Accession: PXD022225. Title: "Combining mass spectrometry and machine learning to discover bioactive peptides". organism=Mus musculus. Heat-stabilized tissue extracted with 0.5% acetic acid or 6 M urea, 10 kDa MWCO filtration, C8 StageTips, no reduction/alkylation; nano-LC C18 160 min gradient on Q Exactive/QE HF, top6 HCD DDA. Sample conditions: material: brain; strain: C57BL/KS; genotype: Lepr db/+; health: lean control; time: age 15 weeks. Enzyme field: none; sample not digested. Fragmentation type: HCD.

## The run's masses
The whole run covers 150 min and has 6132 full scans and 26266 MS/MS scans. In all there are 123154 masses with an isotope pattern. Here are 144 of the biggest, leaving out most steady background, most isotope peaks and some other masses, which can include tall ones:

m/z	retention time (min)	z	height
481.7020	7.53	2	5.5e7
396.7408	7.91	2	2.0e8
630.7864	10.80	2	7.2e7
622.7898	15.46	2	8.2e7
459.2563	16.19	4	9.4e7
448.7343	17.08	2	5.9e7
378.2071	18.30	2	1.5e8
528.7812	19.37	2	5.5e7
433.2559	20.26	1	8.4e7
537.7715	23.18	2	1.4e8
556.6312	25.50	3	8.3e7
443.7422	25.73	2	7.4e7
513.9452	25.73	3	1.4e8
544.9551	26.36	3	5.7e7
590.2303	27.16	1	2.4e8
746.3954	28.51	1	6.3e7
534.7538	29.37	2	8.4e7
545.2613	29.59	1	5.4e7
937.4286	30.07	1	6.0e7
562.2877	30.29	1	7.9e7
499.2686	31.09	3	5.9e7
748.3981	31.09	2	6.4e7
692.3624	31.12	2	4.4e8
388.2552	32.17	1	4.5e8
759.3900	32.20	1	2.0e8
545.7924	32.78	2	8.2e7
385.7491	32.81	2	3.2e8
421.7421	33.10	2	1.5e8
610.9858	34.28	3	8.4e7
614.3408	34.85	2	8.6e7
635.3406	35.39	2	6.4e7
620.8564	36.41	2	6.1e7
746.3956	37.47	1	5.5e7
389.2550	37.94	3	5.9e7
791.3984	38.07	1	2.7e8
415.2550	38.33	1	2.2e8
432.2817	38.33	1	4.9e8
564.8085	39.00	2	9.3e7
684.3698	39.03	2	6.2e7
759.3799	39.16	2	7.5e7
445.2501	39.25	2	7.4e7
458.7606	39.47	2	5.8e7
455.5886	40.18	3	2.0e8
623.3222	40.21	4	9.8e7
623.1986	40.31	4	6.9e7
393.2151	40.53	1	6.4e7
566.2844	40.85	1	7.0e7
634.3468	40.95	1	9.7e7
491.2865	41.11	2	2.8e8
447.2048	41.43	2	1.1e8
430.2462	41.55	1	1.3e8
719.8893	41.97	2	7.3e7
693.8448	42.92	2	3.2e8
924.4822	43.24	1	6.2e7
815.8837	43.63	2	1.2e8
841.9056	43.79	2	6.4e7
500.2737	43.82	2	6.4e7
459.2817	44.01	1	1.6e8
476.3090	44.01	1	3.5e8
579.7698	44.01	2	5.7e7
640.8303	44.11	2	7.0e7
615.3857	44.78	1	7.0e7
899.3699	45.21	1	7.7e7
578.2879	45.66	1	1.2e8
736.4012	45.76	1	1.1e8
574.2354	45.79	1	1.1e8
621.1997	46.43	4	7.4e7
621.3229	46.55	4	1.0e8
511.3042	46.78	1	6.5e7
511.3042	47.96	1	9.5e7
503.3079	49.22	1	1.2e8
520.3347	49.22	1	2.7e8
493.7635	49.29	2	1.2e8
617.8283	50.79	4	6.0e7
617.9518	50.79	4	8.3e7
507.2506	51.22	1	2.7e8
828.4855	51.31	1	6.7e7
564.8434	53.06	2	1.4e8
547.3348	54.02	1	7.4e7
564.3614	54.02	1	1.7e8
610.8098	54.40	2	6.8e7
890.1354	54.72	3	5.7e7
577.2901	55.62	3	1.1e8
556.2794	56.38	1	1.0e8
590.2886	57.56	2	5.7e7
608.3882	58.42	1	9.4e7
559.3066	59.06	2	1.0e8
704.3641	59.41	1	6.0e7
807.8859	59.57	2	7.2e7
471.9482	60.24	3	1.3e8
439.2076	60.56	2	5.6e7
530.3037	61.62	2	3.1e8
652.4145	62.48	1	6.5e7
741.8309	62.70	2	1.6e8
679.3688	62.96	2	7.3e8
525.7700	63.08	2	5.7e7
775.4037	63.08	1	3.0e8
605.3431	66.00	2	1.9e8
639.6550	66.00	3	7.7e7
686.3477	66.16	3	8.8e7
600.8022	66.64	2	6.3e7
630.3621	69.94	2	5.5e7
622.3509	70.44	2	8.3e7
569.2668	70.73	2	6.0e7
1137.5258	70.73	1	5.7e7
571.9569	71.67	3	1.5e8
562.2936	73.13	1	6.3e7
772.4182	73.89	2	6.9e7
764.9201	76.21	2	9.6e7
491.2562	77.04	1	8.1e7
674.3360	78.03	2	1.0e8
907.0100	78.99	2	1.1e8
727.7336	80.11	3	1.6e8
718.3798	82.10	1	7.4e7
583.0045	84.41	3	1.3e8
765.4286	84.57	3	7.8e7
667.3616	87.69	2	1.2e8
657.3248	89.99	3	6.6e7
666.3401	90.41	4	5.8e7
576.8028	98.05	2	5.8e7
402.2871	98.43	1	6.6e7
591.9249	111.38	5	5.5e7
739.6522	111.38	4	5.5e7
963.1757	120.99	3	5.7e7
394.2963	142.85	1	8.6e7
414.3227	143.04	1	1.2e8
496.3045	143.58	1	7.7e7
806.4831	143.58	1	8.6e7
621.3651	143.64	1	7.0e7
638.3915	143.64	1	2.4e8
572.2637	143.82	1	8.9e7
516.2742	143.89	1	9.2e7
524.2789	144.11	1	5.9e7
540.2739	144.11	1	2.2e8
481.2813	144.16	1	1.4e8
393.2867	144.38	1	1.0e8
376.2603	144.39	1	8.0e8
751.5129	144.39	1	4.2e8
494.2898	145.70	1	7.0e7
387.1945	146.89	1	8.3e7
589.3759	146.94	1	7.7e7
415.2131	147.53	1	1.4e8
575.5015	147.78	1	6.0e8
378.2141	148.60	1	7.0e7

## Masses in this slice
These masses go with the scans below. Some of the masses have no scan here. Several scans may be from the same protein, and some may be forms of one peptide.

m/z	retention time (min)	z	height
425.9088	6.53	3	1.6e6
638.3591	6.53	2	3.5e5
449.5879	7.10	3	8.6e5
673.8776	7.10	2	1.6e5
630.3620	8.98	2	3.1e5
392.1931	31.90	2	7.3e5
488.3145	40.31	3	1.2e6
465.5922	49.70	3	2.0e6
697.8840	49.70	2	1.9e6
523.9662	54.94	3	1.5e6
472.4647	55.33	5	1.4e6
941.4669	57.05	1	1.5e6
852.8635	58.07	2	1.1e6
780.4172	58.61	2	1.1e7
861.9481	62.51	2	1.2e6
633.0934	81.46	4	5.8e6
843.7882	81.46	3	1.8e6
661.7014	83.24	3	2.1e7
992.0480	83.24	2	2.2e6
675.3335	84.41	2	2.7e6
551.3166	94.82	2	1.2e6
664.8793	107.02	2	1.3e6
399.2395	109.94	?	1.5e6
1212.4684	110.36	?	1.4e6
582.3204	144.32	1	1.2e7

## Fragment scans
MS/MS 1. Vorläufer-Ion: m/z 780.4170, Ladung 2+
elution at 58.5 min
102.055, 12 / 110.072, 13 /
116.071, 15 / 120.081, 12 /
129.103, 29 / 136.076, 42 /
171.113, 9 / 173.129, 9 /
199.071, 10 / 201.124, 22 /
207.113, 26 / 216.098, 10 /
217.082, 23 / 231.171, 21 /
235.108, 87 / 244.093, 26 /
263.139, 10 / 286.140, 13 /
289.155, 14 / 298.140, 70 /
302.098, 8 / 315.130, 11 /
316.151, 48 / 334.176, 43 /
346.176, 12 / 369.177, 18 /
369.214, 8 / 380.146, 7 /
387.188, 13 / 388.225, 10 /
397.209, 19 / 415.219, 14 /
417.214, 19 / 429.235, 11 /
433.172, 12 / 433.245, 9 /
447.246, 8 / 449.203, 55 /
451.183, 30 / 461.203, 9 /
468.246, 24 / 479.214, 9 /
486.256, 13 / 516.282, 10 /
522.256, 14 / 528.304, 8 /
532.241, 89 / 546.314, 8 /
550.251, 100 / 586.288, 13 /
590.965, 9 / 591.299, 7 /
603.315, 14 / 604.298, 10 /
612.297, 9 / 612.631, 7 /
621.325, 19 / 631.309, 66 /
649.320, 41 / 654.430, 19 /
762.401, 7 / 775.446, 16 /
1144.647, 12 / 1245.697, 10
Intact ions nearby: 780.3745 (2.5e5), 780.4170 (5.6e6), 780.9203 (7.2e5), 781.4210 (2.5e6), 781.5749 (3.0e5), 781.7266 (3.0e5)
Labelled peaks: 136.076 -> Imm-Y, 244.093 -> b2, 231.171 -> y2, 654.430 -> y6, 102.055 -> Imm-E, 1144.647 -> y11, 315.130 -> b3, 1245.697 -> y12, 216.098 -> a2
Sequence: NEATGGNYVPRAVLV, 90%
Protein: Tubulin beta-4A chain (Tubb4a, Q9D6F9)

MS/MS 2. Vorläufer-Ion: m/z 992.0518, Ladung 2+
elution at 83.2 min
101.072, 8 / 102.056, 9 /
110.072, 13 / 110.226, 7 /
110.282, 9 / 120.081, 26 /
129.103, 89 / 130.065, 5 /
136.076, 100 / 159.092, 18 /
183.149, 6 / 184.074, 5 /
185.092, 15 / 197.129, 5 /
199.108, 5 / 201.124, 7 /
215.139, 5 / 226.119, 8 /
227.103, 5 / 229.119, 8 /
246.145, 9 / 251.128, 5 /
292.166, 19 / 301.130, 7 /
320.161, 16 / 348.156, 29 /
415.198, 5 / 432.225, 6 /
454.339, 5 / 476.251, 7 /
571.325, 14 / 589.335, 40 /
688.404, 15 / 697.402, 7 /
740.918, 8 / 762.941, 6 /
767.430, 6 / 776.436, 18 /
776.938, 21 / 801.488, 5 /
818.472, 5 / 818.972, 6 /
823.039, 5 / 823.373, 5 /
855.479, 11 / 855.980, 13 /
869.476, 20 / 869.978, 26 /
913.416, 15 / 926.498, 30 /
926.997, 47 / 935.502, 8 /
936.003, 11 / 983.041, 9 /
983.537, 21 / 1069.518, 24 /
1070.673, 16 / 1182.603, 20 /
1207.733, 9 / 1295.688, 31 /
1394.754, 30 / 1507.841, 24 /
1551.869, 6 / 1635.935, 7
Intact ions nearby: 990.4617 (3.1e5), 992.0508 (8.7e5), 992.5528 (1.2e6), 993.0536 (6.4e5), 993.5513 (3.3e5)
Labelled peaks: 136.076 -> Imm-Y, 926.997 -> b16(2+) iso1, 589.335 -> b5, 1295.688 -> y11, 1394.754 -> y12, 926.498 -> b16(2+), 348.156 -> b3, 869.978 -> b15(2+) iso1, 1507.841 -> y13, 1069.518 -> y9, 983.537 -> precursor-17(2+), 776.938 -> b14(2+) iso1, 1182.603 -> y10, 869.476 -> b15(2+), 292.166 -> YK internal, 776.436 -> b14(2+), 159.092 -> Imm-W, 1070.673 -> b9, 320.161 -> a3, 688.404 -> b6, 185.092 -> b2, 913.416 -> y8, 571.325 -> b5-18, 110.072 -> Imm-H, 1207.733 -> b10, 983.041 -> precursor-18(2+), 102.056 -> Imm-E, 246.145 -> y2, 229.119 -> y2-17, 740.918 -> b13(2+), 476.251 -> b4, 301.130 -> WN internal, 1635.935 -> y14, 697.402 -> b12(2+), 432.225 -> y3, 767.430 -> b14-18(2+), 1551.869 -> b14, 818.972 -> y14(2+) iso1, 801.488 -> b7, 454.339 -> KLVL internal, 415.198 -> y3-17, 818.472 -> y14(2+)
Sequence: (ac)-AAYKLVLIRHGESAWNL, 99%
Protein: Phosphoglycerate mutase 1 (Pgam1, Q9DBJ1)

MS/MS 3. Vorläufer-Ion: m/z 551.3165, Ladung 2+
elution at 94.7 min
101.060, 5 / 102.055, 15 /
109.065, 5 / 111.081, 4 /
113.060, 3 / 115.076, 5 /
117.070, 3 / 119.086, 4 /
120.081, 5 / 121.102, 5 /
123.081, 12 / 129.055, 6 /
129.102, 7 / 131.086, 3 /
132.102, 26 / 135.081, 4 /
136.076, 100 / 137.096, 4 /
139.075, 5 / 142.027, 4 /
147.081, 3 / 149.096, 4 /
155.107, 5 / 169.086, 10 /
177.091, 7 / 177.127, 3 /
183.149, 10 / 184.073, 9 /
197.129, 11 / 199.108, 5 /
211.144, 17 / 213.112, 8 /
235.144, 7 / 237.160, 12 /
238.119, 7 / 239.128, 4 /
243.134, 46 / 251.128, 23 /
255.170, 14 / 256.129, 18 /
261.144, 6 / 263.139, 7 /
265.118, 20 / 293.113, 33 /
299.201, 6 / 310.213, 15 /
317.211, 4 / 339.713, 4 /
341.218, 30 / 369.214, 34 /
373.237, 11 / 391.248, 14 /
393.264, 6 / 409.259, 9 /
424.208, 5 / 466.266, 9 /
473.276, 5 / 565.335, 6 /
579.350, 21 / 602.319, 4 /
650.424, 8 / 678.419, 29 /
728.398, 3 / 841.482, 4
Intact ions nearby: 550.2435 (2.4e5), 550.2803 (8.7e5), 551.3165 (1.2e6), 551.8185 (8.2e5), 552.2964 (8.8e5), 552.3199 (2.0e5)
Labelled peaks: 136.076 -> Imm-Y, 243.134 -> y2-18, 369.214 -> b4, 293.113 -> YE internal, 341.218 -> a4, 678.419 -> b7, 132.102 -> y1, 579.350 -> b6, 265.118 -> YE-28 internal, 256.129 -> b3, 211.144 -> IP internal, 310.213 -> PIV internal, 102.055 -> Imm-E, 183.149 -> IP-28 internal, 466.266 -> b5, 650.424 -> a7, 235.144 -> VY-28 internal, 238.119 -> b3-18, 263.139 -> VY internal, 261.144 -> y2, 199.108 -> b2, 424.208 -> y3, 473.276 -> PIVY internal, 841.482 -> b8, 602.319 -> PIVYE internal
Sequence: PTGIPIVYEL, 99%
Protein: Phosphoglycerate mutase 1 (Pgam1, Q9DBJ1) (or a close relative)

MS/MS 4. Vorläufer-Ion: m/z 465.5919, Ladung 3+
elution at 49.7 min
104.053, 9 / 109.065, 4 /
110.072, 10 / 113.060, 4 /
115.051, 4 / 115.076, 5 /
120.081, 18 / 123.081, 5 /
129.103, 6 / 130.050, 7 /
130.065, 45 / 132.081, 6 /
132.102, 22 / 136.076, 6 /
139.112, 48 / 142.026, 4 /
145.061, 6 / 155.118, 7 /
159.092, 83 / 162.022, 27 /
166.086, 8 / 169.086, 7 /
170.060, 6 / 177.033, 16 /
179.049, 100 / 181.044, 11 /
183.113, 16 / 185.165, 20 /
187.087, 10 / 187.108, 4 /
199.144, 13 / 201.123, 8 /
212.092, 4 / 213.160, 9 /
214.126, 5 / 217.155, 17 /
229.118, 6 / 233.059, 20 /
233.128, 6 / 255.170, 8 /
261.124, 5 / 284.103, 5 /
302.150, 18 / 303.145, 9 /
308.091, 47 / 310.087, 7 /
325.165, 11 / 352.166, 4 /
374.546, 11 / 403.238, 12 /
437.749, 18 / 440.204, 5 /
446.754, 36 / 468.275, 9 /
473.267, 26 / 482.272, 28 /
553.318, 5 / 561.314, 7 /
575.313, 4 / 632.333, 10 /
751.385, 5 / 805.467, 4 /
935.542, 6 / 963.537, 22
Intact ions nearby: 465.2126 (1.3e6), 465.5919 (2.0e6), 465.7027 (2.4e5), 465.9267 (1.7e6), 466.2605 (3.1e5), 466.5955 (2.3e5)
Relative to scan 2, this peptide measures about 588.34 Da lighter. Shifted by that mass, divided by the ion's charge: that scan's b7 to 213.160 (b2 here), b12(2+) to 403.238 (b7(2+) here), b13(2+) to 446.754 (b8(2+) here), b14 to 963.537 (b9 here), b14(2+) to 482.272 (b9(2+) here).
Labelled peaks: 159.092 -> Imm-W, 446.754 -> b8(2+), 482.272 -> b9(2+), 473.267 -> b9-18(2+), 132.102 -> y1, 963.537 -> b9, 185.165 -> a2, 437.749 -> b8-18(2+), 403.238 -> b7(2+), 632.333 -> b11(2+), 110.072 -> Imm-H, 213.160 -> b2, 935.542 -> a9, 229.118 -> y2-17, 805.467 -> b7, 575.313 -> b10(2+)
Sequence: VLIRHGESAWNL, 99%
Protein: Phosphoglycerate mutase 1 (Pgam1, Q9DBJ1)

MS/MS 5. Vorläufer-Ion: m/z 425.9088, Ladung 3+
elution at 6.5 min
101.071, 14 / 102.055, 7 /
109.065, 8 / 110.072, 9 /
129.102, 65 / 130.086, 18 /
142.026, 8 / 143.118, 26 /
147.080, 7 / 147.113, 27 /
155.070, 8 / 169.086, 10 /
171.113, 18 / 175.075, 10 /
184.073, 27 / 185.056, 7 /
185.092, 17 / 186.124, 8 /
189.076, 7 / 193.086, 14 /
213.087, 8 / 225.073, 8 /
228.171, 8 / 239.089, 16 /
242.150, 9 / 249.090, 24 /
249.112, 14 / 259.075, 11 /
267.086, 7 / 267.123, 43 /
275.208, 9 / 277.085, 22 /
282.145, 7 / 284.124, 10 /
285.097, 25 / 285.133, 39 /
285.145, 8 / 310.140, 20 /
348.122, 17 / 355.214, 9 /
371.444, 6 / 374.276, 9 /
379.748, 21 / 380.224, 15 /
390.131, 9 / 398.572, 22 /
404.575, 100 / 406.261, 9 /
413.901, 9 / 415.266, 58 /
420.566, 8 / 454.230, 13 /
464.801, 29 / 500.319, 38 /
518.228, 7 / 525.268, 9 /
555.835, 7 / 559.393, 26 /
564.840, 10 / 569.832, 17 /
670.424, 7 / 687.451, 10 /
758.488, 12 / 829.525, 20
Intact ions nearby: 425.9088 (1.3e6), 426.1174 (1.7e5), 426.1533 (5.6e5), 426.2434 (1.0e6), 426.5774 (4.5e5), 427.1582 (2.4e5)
Labelled peaks: 404.575 -> precursor-64(3+), 129.102 -> y1-18, 415.266 -> y8(2+), 500.319 -> y10(2+), 464.801 -> y9(2+), 147.113 -> y1, 559.393 -> y5, 249.090 -> a2, 277.085 -> b2, 379.748 -> y7(2+), 829.525 -> y8, 130.086 -> y1-17, 348.122 -> b3, 101.071 -> Imm-Q, 454.230 -> b5-64, 758.488 -> y7, 259.075 -> b2-18, 687.451 -> y6, 564.840 -> y11(2+), 284.124 -> b3-64, 525.268 -> b6-64, 275.208 -> y2, 242.150 -> AVA internal, 374.276 -> y3, 213.087 -> b2-64, 555.835 -> y11-18(2+), 670.424 -> y6-17, 102.055 -> Imm-E, 518.228 -> b5
Sequence: M(ox)EAVAAQGKVKK, 99%
Protein: Phosphoglycerate mutase 1 (Pgam1, Q9DBJ1)

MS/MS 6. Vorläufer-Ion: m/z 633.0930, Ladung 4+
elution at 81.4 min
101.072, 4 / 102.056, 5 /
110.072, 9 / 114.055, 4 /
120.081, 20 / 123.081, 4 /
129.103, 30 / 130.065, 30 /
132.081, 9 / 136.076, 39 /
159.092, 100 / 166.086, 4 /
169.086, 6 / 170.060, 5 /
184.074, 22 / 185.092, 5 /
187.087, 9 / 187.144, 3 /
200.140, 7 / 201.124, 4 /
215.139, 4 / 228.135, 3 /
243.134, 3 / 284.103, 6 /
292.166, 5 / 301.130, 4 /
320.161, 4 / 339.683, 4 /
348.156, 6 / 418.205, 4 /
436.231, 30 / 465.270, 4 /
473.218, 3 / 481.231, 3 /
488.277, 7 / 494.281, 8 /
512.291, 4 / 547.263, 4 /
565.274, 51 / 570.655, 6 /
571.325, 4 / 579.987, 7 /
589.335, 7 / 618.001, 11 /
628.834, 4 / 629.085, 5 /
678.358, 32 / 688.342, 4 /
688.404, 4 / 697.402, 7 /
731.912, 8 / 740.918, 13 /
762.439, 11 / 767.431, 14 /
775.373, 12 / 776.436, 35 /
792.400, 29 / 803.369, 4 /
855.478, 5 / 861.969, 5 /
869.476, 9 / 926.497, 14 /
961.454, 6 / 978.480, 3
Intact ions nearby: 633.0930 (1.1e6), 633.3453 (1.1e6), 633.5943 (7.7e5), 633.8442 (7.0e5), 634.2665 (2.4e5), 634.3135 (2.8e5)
Against scan 2, this peptide measures about 546.25 Da heavier. Recurring here: that scan's b3, b5, b6, b12(2+), b13(2+), b14(2+), b15(2+) and b16(2+). Moved by the same mass: that scan's y2 to 792.400 (y6 here), y3 to 978.480 (y7 here).
Labelled peaks: 159.092 -> Imm-W, 565.274 -> y4, 136.076 -> Imm-Y, 776.436 -> b14(2+), 678.358 -> y5, 436.231 -> y3, 792.400 -> y6, 120.081 -> Imm-F, 767.431 -> b14-18(2+), 926.497 -> b16(2+), 740.918 -> b13(2+), 775.373 -> y6-17, 618.001 -> b16(3+), 869.476 -> b15(2+), 110.072 -> Imm-H, 494.281 -> b13(3+), 731.912 -> b13-18(2+), 697.402 -> b12(2+), 200.140 -> NL-28 internal, 579.987 -> b15(3+), 589.335 -> b5, 961.454 -> y7-17, 348.156 -> b3, 185.092 -> b2, 102.056 -> Imm-E, 629.085 -> precursor-17(4+) iso1, 292.166 -> YK internal, 547.263 -> y4-18, 339.683 -> y5(2+), 301.130 -> WN internal, 114.055 -> b1, 166.086 -> y1, 320.161 -> a3, 688.404 -> b6, 571.325 -> b5-18, 465.270 -> b12(3+), 628.834 -> precursor-17(4+), 215.139 -> LE-28 internal, 481.231 -> y7-17(2+), 228.135 -> NL internal, 978.480 -> y7, 243.134 -> LE internal
Sequence: (ac)-AAYKLVLIRHGESAWNLENRF, 99%
Protein: Phosphoglycerate mutase 1 (Pgam1, Q9DBJ1)

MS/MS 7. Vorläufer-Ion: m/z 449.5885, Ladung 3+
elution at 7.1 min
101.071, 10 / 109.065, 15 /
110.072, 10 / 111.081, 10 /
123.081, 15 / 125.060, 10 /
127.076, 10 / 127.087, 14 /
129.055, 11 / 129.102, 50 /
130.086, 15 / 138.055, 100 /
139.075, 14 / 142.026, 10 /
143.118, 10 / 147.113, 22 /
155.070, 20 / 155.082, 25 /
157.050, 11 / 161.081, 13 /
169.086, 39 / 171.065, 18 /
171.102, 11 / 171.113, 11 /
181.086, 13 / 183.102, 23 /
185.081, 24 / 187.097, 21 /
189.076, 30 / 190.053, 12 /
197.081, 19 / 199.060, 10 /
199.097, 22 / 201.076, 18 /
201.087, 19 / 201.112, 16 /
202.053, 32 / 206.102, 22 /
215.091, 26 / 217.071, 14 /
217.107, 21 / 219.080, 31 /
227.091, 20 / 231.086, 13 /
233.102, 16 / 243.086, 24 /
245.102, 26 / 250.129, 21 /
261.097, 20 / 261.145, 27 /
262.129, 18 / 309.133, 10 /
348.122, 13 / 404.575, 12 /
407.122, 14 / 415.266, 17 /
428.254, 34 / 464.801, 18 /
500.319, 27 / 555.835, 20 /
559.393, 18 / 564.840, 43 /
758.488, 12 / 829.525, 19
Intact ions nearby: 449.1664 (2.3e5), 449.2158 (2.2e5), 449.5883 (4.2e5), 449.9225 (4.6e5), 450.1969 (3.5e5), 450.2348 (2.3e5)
Relative to scan 5, this peptide measures about 71.04 Da heavier. The peaks in common include that scan's y1, y5, y7, y8, y8(2+), y9(2+), y10(2+) and y11(2+). Shifted by that mass: that scan's b2 to 348.122 (b3 here).
Labelled peaks: 129.102 -> y1-18, 564.840 -> y11(2+), 428.254 -> precursor-64(3+), 219.080 -> b2, 500.319 -> y10(2+), 155.082 -> b2-64, 147.113 -> y1, 555.835 -> y11-18(2+), 829.525 -> y8, 464.801 -> y9(2+), 559.393 -> y5, 415.266 -> y8(2+), 130.086 -> y1-17, 348.122 -> b3, 758.488 -> y7, 101.071 -> Imm-Q
Sequence: AM(ox)EAVAAQGKVKK, 99%
Protein: Phosphoglycerate mutase 1 (Pgam1, Q9DBJ1)

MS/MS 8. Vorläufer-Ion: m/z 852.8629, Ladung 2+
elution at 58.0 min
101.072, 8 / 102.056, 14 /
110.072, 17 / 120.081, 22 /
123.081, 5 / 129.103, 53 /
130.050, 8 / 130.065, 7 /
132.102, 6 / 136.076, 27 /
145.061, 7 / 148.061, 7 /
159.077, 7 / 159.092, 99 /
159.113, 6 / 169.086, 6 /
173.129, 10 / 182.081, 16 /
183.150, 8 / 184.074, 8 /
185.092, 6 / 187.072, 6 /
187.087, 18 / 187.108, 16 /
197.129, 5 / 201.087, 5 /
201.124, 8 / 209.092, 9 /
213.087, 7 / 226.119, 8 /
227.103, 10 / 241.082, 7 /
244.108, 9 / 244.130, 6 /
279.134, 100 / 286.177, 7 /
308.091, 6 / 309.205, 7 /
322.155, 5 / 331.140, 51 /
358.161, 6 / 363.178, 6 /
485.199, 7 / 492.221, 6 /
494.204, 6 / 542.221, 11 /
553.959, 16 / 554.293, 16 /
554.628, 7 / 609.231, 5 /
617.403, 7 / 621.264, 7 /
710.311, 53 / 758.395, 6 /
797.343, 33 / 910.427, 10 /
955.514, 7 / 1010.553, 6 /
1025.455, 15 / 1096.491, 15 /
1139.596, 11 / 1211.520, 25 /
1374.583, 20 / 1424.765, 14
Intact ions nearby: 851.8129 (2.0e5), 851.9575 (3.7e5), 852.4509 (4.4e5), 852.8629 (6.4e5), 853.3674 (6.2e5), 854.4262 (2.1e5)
Labelled peaks: 159.092 -> Imm-W, 710.311 -> y7, 331.140 -> b3, 797.343 -> y8, 136.076 -> Imm-Y, 1211.520 -> y12, 1374.583 -> y13, 110.072 -> Imm-H, 1025.455 -> y10, 1096.491 -> y11, 102.056 -> Imm-E, 542.221 -> y5, 173.129 -> LS-28 internal, 910.427 -> y9, 244.108 -> GW internal, 226.119 -> PAG internal, 201.124 -> LS internal, 159.077 -> DA-28 internal, 145.061 -> b2, 485.199 -> y4, 621.264 -> PAGHEE internal, 492.221 -> PAGHE internal, 187.072 -> DA internal, 494.204 -> b4, 185.092 -> SP internal, 363.178 -> PAGH internal, 201.087 -> y2-18, 609.231 -> b5
Sequence: SGWYDADLSPAGHEEA, 99%
Protein: Phosphoglycerate mutase 1 (Pgam1, Q9DBJ1)

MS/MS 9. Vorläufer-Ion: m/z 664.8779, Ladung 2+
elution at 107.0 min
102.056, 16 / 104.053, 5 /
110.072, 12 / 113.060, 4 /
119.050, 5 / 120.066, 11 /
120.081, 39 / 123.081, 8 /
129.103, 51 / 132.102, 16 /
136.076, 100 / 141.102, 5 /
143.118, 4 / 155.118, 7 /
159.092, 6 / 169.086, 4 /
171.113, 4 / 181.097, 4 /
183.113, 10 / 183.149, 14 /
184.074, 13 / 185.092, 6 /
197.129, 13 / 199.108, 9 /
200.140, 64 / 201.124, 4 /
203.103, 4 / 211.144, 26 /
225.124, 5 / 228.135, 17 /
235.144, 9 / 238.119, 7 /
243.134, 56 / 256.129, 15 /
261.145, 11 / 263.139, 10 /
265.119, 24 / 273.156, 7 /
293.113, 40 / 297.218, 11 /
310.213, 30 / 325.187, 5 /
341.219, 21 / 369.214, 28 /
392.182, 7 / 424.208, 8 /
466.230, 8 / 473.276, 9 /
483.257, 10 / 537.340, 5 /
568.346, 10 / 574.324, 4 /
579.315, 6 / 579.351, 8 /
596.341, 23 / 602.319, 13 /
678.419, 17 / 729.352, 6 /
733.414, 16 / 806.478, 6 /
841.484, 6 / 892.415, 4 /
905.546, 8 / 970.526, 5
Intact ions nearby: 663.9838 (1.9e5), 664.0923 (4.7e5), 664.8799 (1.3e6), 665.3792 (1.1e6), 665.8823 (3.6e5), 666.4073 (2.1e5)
Relative to scan 3, this peptide measures about 227.12 Da heavier. The peaks in common include scan 3's y1, y2 and y3. Shifted by that mass: scan 3's b3 to 483.257 (b5 here), b4 to 596.341 (b6 here), b6 to 806.478 (b8 here), b7 to 905.546 (b9 here).
Labelled peaks: 136.076 -> Imm-Y, 200.140 -> a2, 243.134 -> y2-18, 310.213 -> PIV internal, 369.214 -> LPTG internal, 596.341 -> b6, 228.135 -> b2, 132.102 -> y1, 733.414 -> y6, 102.056 -> Imm-E, 256.129 -> PTG internal, 602.319 -> PIVYE internal, 261.145 -> y2, 568.346 -> a6, 483.257 -> b5, 473.276 -> PIVY internal, 579.351 -> PTGIPI internal, 905.546 -> b9, 424.208 -> y3, 466.230 -> b5-17, 238.119 -> PTG-18 internal, 392.182 -> VYE internal, 579.315 -> b6-17, 806.478 -> b8, 325.187 -> b3
Sequence: NLPTGIPIVYEL, 99%
Protein: Phosphoglycerate mutase 1 (Pgam1, Q9DBJ1) (or a close relative)

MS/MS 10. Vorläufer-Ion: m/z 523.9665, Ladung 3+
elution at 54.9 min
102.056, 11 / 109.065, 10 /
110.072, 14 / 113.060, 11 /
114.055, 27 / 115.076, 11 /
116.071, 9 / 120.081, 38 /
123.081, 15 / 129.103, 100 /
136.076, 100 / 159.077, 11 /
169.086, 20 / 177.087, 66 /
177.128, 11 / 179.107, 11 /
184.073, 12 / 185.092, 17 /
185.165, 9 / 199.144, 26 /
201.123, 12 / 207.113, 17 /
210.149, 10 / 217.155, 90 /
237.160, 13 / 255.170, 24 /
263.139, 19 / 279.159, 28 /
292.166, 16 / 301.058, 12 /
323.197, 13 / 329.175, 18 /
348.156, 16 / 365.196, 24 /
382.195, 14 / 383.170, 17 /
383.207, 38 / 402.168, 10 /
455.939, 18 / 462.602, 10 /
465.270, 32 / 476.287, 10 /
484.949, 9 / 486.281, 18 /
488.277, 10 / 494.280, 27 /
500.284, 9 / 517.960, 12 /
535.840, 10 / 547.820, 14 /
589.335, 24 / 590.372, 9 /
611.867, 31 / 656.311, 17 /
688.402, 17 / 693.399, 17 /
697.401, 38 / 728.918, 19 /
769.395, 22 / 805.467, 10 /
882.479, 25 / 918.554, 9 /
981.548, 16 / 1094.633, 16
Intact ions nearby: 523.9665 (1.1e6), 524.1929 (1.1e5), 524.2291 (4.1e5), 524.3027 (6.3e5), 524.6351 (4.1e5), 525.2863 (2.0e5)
Compared with scan 2, the neutral mass is about 413.21 Da lighter. Shared peaks include that scan's b2, b3, b5, b6 and b12(2+). Moved by the same mass: scan 2's y9 to 656.311 (y6 here), y10 to 769.395 (y7 here), y11 to 882.479 (y8 here), y12 to 981.548 (y9 here), y13 to 1094.633 (y10 here).
Labelled peaks: 136.076 -> Imm-Y, 177.087 -> y2, 697.401 -> b12(2+), 611.867 -> y11(2+), 114.055 -> b1, 882.479 -> y8, 589.335 -> b5, 769.395 -> y7, 728.918 -> y13(2+), 486.281 -> y13(3+), 693.399 -> y12(2+), 185.092 -> b2, 688.402 -> b6, 656.311 -> y6, 981.548 -> y9, 348.156 -> b3, 1094.633 -> y10, 110.072 -> Imm-H, 547.820 -> y10(2+), 517.960 -> precursor-18(3+), 102.056 -> Imm-E, 159.077 -> y2-18, 462.602 -> y12(3+), 535.840 -> b9(2+), 476.287 -> AYKL internal
Sequence: (ac)-AAYKLVLIRHGESA, 99%
Protein: Phosphoglycerate mutase 1 (Pgam1, Q9DBJ1)

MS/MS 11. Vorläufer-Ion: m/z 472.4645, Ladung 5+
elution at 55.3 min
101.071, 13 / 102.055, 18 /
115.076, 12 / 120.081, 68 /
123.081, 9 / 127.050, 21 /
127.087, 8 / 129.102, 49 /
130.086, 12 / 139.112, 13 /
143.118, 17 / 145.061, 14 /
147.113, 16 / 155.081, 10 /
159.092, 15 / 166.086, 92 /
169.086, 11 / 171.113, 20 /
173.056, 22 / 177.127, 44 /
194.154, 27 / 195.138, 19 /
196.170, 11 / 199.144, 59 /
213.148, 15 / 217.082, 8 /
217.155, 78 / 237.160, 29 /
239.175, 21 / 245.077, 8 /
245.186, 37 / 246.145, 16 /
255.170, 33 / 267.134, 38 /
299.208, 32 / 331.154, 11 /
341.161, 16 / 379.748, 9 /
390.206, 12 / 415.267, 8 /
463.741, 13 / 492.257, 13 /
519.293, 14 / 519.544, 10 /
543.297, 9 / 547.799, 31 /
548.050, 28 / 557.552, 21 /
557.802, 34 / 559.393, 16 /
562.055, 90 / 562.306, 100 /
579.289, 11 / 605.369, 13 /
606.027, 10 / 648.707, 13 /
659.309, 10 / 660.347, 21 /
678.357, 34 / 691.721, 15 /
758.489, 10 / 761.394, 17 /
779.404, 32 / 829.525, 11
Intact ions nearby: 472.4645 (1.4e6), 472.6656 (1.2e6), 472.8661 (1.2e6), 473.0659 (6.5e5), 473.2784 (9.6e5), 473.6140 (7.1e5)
Against scan 7, the neutral mass is about 1011.54 Da heavier. Shared peaks include scan 7's y1, y5, y7, y8 and y8(2+).
Labelled peaks: 129.102 -> y1-18, 171.113 -> b2, 102.055 -> Imm-E, 143.118 -> a2, 147.113 -> y1, 559.393 -> y5, 691.721 -> y19(3+), 648.707 -> y18(3+), 101.071 -> Imm-Q, 130.086 -> y1-17, 829.525 -> y8, 758.489 -> y7, 379.748 -> y7(2+), 415.267 -> y8(2+)
Sequence: LGDEETVRKAMEAVAAQGKVKK, 90%
Protein: Phosphoglycerate mutase 1 (Pgam1, Q9DBJ1)

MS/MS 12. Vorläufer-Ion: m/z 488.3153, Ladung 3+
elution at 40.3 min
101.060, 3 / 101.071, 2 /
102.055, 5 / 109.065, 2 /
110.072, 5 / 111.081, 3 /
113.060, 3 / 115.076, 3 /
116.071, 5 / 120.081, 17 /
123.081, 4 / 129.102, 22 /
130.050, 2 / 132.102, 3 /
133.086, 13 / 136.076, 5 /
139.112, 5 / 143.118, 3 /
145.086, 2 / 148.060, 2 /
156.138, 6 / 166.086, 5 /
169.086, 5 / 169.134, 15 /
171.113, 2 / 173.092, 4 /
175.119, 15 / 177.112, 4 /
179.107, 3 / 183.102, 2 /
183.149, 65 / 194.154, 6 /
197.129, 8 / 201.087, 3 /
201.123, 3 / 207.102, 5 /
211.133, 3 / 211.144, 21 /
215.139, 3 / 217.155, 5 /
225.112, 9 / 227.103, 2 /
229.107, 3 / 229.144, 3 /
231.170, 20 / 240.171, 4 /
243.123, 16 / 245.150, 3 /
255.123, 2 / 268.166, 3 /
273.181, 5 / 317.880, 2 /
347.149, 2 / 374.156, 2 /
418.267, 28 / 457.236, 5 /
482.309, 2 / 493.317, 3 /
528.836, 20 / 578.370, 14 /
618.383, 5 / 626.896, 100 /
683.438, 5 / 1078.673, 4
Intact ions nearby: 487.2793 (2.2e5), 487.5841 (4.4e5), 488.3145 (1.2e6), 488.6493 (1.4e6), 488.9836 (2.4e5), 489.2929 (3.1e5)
Labelled peaks: 626.896 -> y11(2+), 183.149 -> a2, 418.267 -> y11(3+), 211.144 -> b2, 528.836 -> y9(2+), 175.119 -> y1, 169.134 -> PV-28 internal, 578.370 -> y10(2+), 197.129 -> PV internal, 618.383 -> y11-17(2+), 683.438 -> y12(2+), 268.166 -> PVA internal, 493.317 -> y8(2+), 143.118 -> VA-28 internal, 101.071 -> Imm-Q, 171.113 -> VA internal, 482.309 -> precursor-18(3+)
Sequence: PLPVALQTRLAKR, 99%
Protein: Polyglutamine-binding protein 1 (Pqbp1, Q91VJ5)

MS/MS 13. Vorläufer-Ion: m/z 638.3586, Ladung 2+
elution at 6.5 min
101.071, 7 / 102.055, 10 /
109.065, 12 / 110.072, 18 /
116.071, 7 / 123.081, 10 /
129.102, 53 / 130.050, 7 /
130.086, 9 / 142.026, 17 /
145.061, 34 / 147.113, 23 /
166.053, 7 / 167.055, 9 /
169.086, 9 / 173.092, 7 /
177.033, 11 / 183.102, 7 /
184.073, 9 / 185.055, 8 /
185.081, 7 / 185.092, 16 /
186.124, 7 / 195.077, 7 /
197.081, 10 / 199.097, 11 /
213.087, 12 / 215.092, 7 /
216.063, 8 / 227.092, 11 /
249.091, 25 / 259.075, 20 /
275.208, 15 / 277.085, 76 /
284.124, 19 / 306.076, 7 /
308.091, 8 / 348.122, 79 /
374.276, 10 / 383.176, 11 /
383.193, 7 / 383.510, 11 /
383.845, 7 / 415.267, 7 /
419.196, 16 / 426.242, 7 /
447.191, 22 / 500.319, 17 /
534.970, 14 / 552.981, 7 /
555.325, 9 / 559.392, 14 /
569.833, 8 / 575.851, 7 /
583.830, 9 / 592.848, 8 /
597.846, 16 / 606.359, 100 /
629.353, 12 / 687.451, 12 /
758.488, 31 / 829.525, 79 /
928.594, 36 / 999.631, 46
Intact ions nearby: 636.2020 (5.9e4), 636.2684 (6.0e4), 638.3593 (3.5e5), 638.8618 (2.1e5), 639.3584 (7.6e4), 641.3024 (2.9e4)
The same neutral mass as scan 5, in a different charge state and at about the same time. Shared peaks include that scan's y2, y3, y5, y6, y7, y8, y8(2+) and y10(2+).
Labelled peaks: 606.359 -> precursor-64(2+), 829.525 -> y8, 348.122 -> b3, 277.085 -> b2, 129.102 -> y1-18, 999.631 -> y10, 928.594 -> y9, 758.488 -> y7, 249.091 -> a2, 147.113 -> y1, 447.191 -> b4, 259.075 -> b2-18, 284.124 -> b3-64, 500.319 -> y10(2+), 419.196 -> a4, 275.208 -> y2, 559.392 -> y5, 629.353 -> precursor-18(2+), 213.087 -> b2-64, 687.451 -> y6, 374.276 -> y3, 102.055 -> Imm-E, 130.086 -> y1-17, 383.193 -> b4-64, 101.071 -> Imm-Q, 186.124 -> GK internal, 415.267 -> y8(2+)
Sequence: M(ox)EAVAAQGKVKK, 99%
Protein: Phosphoglycerate mutase 1 (Pgam1, Q9DBJ1)

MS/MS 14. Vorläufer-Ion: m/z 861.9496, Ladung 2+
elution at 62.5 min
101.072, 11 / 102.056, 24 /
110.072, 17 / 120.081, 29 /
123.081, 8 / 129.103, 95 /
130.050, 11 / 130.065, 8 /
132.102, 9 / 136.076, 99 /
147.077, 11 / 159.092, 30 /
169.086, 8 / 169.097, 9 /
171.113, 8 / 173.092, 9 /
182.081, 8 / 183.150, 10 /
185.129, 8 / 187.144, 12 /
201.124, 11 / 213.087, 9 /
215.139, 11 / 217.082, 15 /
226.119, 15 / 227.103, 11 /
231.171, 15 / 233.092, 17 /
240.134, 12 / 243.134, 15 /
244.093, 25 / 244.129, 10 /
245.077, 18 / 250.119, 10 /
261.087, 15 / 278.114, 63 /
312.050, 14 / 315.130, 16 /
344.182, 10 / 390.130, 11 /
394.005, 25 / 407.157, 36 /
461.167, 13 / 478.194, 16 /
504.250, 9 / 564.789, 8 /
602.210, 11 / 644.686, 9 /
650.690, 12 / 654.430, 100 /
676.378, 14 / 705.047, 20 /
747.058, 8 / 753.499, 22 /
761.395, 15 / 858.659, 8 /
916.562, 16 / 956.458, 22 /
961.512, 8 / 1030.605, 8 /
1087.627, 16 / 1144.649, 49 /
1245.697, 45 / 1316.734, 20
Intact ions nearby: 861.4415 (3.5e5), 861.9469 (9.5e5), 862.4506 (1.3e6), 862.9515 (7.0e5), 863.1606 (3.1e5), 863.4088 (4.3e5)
Compared with scan 1, the neutral mass is about 163.07 Da heavier. The peaks in common include that scan's y2, y6, y11 and y12. Shifted by that mass: that scan's b2 to 407.157 (b3 here), b3 to 478.194 (b4 here).
Labelled peaks: 654.430 -> y6, 136.076 -> Imm-Y, 278.114 -> b2, 1144.649 -> y11, 1245.697 -> y12, 407.157 -> b3, 244.093 -> NE internal, 102.056 -> Imm-E, 753.499 -> y7, 1316.734 -> y13, 315.130 -> NEA internal, 916.562 -> y8, 1087.627 -> y10, 478.194 -> b4, 231.171 -> y2, 261.087 -> b2-17, 461.167 -> b4-17, 390.130 -> b3-17, 250.119 -> a2, 173.092 -> AT internal, 1030.605 -> y9, 171.113 -> AV internal
Sequence: YNEATGGNYVPRAVLV, 99%
Protein: Tubulin beta-4A chain (Tubb4a, Q9D6F9)

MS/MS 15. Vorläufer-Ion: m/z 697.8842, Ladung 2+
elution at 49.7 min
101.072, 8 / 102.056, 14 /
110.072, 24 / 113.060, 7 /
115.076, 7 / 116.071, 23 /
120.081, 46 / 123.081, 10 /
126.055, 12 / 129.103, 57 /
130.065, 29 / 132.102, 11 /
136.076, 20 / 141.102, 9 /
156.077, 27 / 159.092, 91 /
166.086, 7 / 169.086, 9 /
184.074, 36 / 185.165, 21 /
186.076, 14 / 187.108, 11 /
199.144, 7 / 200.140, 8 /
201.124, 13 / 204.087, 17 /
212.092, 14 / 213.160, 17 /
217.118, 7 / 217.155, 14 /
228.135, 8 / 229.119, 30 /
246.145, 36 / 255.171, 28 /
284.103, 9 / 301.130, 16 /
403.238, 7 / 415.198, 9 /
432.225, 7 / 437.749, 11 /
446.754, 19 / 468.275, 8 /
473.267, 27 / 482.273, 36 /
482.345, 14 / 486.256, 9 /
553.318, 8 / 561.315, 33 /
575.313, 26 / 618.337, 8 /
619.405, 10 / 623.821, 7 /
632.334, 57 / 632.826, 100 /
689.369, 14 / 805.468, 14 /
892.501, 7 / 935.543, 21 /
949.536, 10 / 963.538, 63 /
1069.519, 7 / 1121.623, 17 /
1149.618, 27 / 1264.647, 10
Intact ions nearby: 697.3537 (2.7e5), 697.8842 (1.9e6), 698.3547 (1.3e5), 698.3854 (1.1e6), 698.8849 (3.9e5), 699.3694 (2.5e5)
Same neutral mass as scan 4, in a different charge state and at about the same time. Shared peaks include that scan's b7, b7(2+), b8(2+), b9, b9(2+), b10(2+), b11(2+) and y1.
Labelled peaks: 159.092 -> Imm-W, 963.538 -> b9, 632.334 -> b11(2+), 482.273 -> b9(2+), 246.145 -> y2, 229.119 -> y2-17, 1149.618 -> b10, 473.267 -> b9-18(2+), 575.313 -> b10(2+), 110.072 -> Imm-H, 185.165 -> a2, 935.543 -> a9, 446.754 -> b8(2+), 1121.623 -> a10, 213.160 -> b2, 301.130 -> WN internal, 482.345 -> b4, 102.056 -> Imm-E, 689.369 -> precursor-17(2+), 805.468 -> b7, 132.102 -> y1, 437.749 -> b8-18(2+), 619.405 -> b5, 415.198 -> y3-17, 228.135 -> y2-18, 403.238 -> b7(2+), 623.821 -> b11-17(2+), 892.501 -> b8, 432.225 -> y3, 1069.519 -> y9
Sequence: VLIRHGESAWNL, 99%
Protein: Phosphoglycerate mutase 1 (Pgam1, Q9DBJ1)

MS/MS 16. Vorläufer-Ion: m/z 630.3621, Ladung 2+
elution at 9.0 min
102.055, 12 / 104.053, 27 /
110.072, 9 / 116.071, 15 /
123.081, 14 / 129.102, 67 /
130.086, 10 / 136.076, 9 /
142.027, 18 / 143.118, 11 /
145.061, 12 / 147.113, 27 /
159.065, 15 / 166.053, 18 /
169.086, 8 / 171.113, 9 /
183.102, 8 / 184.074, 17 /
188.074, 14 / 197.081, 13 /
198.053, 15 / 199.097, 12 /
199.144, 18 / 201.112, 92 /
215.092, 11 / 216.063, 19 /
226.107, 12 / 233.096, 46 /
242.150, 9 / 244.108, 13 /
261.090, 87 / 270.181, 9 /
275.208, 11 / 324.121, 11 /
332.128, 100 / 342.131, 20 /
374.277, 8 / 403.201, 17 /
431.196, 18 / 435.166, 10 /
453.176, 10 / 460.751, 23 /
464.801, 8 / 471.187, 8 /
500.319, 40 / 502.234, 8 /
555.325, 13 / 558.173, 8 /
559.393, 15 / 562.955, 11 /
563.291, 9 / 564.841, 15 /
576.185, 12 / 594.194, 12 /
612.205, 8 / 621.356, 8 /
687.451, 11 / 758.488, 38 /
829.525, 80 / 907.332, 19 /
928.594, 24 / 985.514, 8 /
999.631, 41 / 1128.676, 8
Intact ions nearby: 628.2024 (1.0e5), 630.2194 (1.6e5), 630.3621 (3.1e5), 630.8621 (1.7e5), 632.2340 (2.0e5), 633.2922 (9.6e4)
Relative to scan 13, this peptide measures about 15.99 Da lighter. The peaks in common include scan 13's y3, y5, y6, y7, y8, y9, y10 and y10(2+). Moved by the same mass: that scan's b2 to 261.090, b3 to 332.128, b4 to 431.196.
Labelled peaks: 332.128 -> b3, 261.090 -> b2, 829.525 -> y8, 129.102 -> y1-18, 233.096 -> a2, 999.631 -> y10, 500.319 -> y10(2+), 758.488 -> y7, 104.053 -> Imm-M, 147.113 -> y1, 928.594 -> y9, 431.196 -> b4, 403.201 -> a4, 559.393 -> y5, 564.841 -> y11(2+), 102.055 -> Imm-E, 687.451 -> y6, 275.208 -> y2, 143.118 -> AV-28 internal, 130.086 -> y1-17, 171.113 -> AV internal, 242.150 -> AVA internal, 985.514 -> b10, 621.356 -> precursor-18(2+), 1128.676 -> y11, 502.234 -> b5, 464.801 -> y9(2+), 374.277 -> y3
Sequence: MEAVAAQGKVKK, 99%
Protein: Phosphoglycerate mutase 1 (Pgam1, Q9DBJ1)

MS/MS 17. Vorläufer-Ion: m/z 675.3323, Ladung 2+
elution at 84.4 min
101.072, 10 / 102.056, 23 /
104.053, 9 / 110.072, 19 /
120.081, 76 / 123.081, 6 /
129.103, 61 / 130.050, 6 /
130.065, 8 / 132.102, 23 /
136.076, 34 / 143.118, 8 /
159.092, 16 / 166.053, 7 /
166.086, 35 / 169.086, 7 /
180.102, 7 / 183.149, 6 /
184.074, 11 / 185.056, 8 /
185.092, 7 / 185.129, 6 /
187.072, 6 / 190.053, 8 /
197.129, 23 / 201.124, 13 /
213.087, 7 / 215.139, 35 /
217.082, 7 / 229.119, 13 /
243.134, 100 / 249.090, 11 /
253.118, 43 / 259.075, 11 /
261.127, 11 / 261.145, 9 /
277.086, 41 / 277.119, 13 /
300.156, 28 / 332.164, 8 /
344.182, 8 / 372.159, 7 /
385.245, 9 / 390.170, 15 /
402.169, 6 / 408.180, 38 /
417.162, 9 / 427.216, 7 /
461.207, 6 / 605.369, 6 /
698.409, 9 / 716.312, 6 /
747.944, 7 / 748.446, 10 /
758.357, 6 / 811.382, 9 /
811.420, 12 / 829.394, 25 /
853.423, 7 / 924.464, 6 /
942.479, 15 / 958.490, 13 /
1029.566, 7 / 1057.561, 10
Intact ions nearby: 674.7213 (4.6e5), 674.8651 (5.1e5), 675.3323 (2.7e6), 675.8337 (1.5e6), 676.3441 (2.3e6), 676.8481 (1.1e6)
Labelled peaks: 243.134 -> b2, 408.180 -> y3, 215.139 -> a2, 300.156 -> b3, 829.394 -> b8, 132.102 -> y1, 102.056 -> Imm-E, 390.170 -> y3-18, 942.479 -> b9, 811.382 -> b8-18, 261.145 -> y2, 104.053 -> Imm-M, 417.162 -> SEEA internal, 344.182 -> y3-64, 332.164 -> AIM(ox) internal, 758.357 -> b7, 461.207 -> EAIM(ox) internal, 924.464 -> b9-18
Sequence: LEGLSEEAIM(ox)EL, 99%
Protein: Phosphoglycerate mutase 1 (Pgam1, Q9DBJ1)

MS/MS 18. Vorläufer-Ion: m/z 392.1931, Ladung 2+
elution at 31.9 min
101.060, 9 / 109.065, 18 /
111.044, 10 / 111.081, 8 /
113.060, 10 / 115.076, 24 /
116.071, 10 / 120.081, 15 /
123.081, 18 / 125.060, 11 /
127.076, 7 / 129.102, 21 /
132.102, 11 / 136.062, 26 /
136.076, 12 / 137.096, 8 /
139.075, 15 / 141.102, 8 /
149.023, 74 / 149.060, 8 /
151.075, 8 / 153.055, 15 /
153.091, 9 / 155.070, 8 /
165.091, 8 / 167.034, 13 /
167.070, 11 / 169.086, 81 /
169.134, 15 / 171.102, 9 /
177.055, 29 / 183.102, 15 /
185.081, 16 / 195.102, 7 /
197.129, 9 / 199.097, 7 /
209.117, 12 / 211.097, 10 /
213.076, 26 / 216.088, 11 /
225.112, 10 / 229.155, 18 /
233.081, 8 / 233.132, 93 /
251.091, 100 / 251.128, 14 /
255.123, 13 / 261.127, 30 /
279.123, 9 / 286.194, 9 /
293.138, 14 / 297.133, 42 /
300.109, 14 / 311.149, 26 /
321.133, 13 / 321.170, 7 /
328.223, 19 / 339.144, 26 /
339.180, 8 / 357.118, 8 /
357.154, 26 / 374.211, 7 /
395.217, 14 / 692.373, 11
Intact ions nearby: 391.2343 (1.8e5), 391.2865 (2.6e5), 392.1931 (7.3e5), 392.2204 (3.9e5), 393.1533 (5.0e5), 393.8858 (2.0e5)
Labelled peaks: nothing assigned
Sequence: none found

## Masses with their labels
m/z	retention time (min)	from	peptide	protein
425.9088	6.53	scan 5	M(ox)EAVAAQGKVKK	Pgam1
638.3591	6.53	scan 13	M(ox)EAVAAQGKVKK	Pgam1
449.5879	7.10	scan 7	AM(ox)EAVAAQGKVKK	Pgam1
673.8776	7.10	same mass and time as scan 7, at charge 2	AM(ox)EAVAAQGKVKK	Pgam1
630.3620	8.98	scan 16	MEAVAAQGKVKK	Pgam1
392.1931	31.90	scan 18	unknown	-
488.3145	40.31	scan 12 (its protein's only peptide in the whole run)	PLPVALQTRLAKR	Pqbp1 (rests on one peptide)
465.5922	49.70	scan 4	VLIRHGESAWNL	Pgam1
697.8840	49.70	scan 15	VLIRHGESAWNL	Pgam1
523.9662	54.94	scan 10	(ac)-AAYKLVLIRHGESA	Pgam1
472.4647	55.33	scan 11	LGDEETVRKAMEAVAAQGKVKK	Pgam1
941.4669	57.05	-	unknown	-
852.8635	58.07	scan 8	SGWYDADLSPAGHEEA	Pgam1
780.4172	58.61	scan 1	NEATGGNYVPRAVLV	Tubb4a
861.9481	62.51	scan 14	YNEATGGNYVPRAVLV	Tubb4a
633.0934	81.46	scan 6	(ac)-AAYKLVLIRHGESAWNLENRF	Pgam1
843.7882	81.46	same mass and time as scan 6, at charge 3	(ac)-AAYKLVLIRHGESAWNLENRF	Pgam1
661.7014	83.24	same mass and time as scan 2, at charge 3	(ac)-AAYKLVLIRHGESAWNL	Pgam1
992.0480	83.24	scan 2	(ac)-AAYKLVLIRHGESAWNL	Pgam1
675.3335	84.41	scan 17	LEGLSEEAIM(ox)EL	Pgam1
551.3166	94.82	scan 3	PTGIPIVYEL	Pgam1 (or a close relative)
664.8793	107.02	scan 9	NLPTGIPIVYEL	Pgam1 (or a close relative)
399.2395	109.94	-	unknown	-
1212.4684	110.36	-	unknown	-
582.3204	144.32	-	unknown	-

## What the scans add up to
- Scans 1 and 14: 2 peptides of Tubulin beta-4A chain (Tubb4a, Q9D6F9). These scans cover residues 51-66 of its 444 residues.
- Scans 2, 3, 4, 5, 6, 7, 8, 9, 10, 11, 13, 15, 16 and 17: 11 peptides of Phosphoglycerate mutase 1 (Pgam1, Q9DBJ1). These scans cover residues 2-38, 197-220 and 233-254 of its 254 residues. 2 of the peptides could also come from a close relative.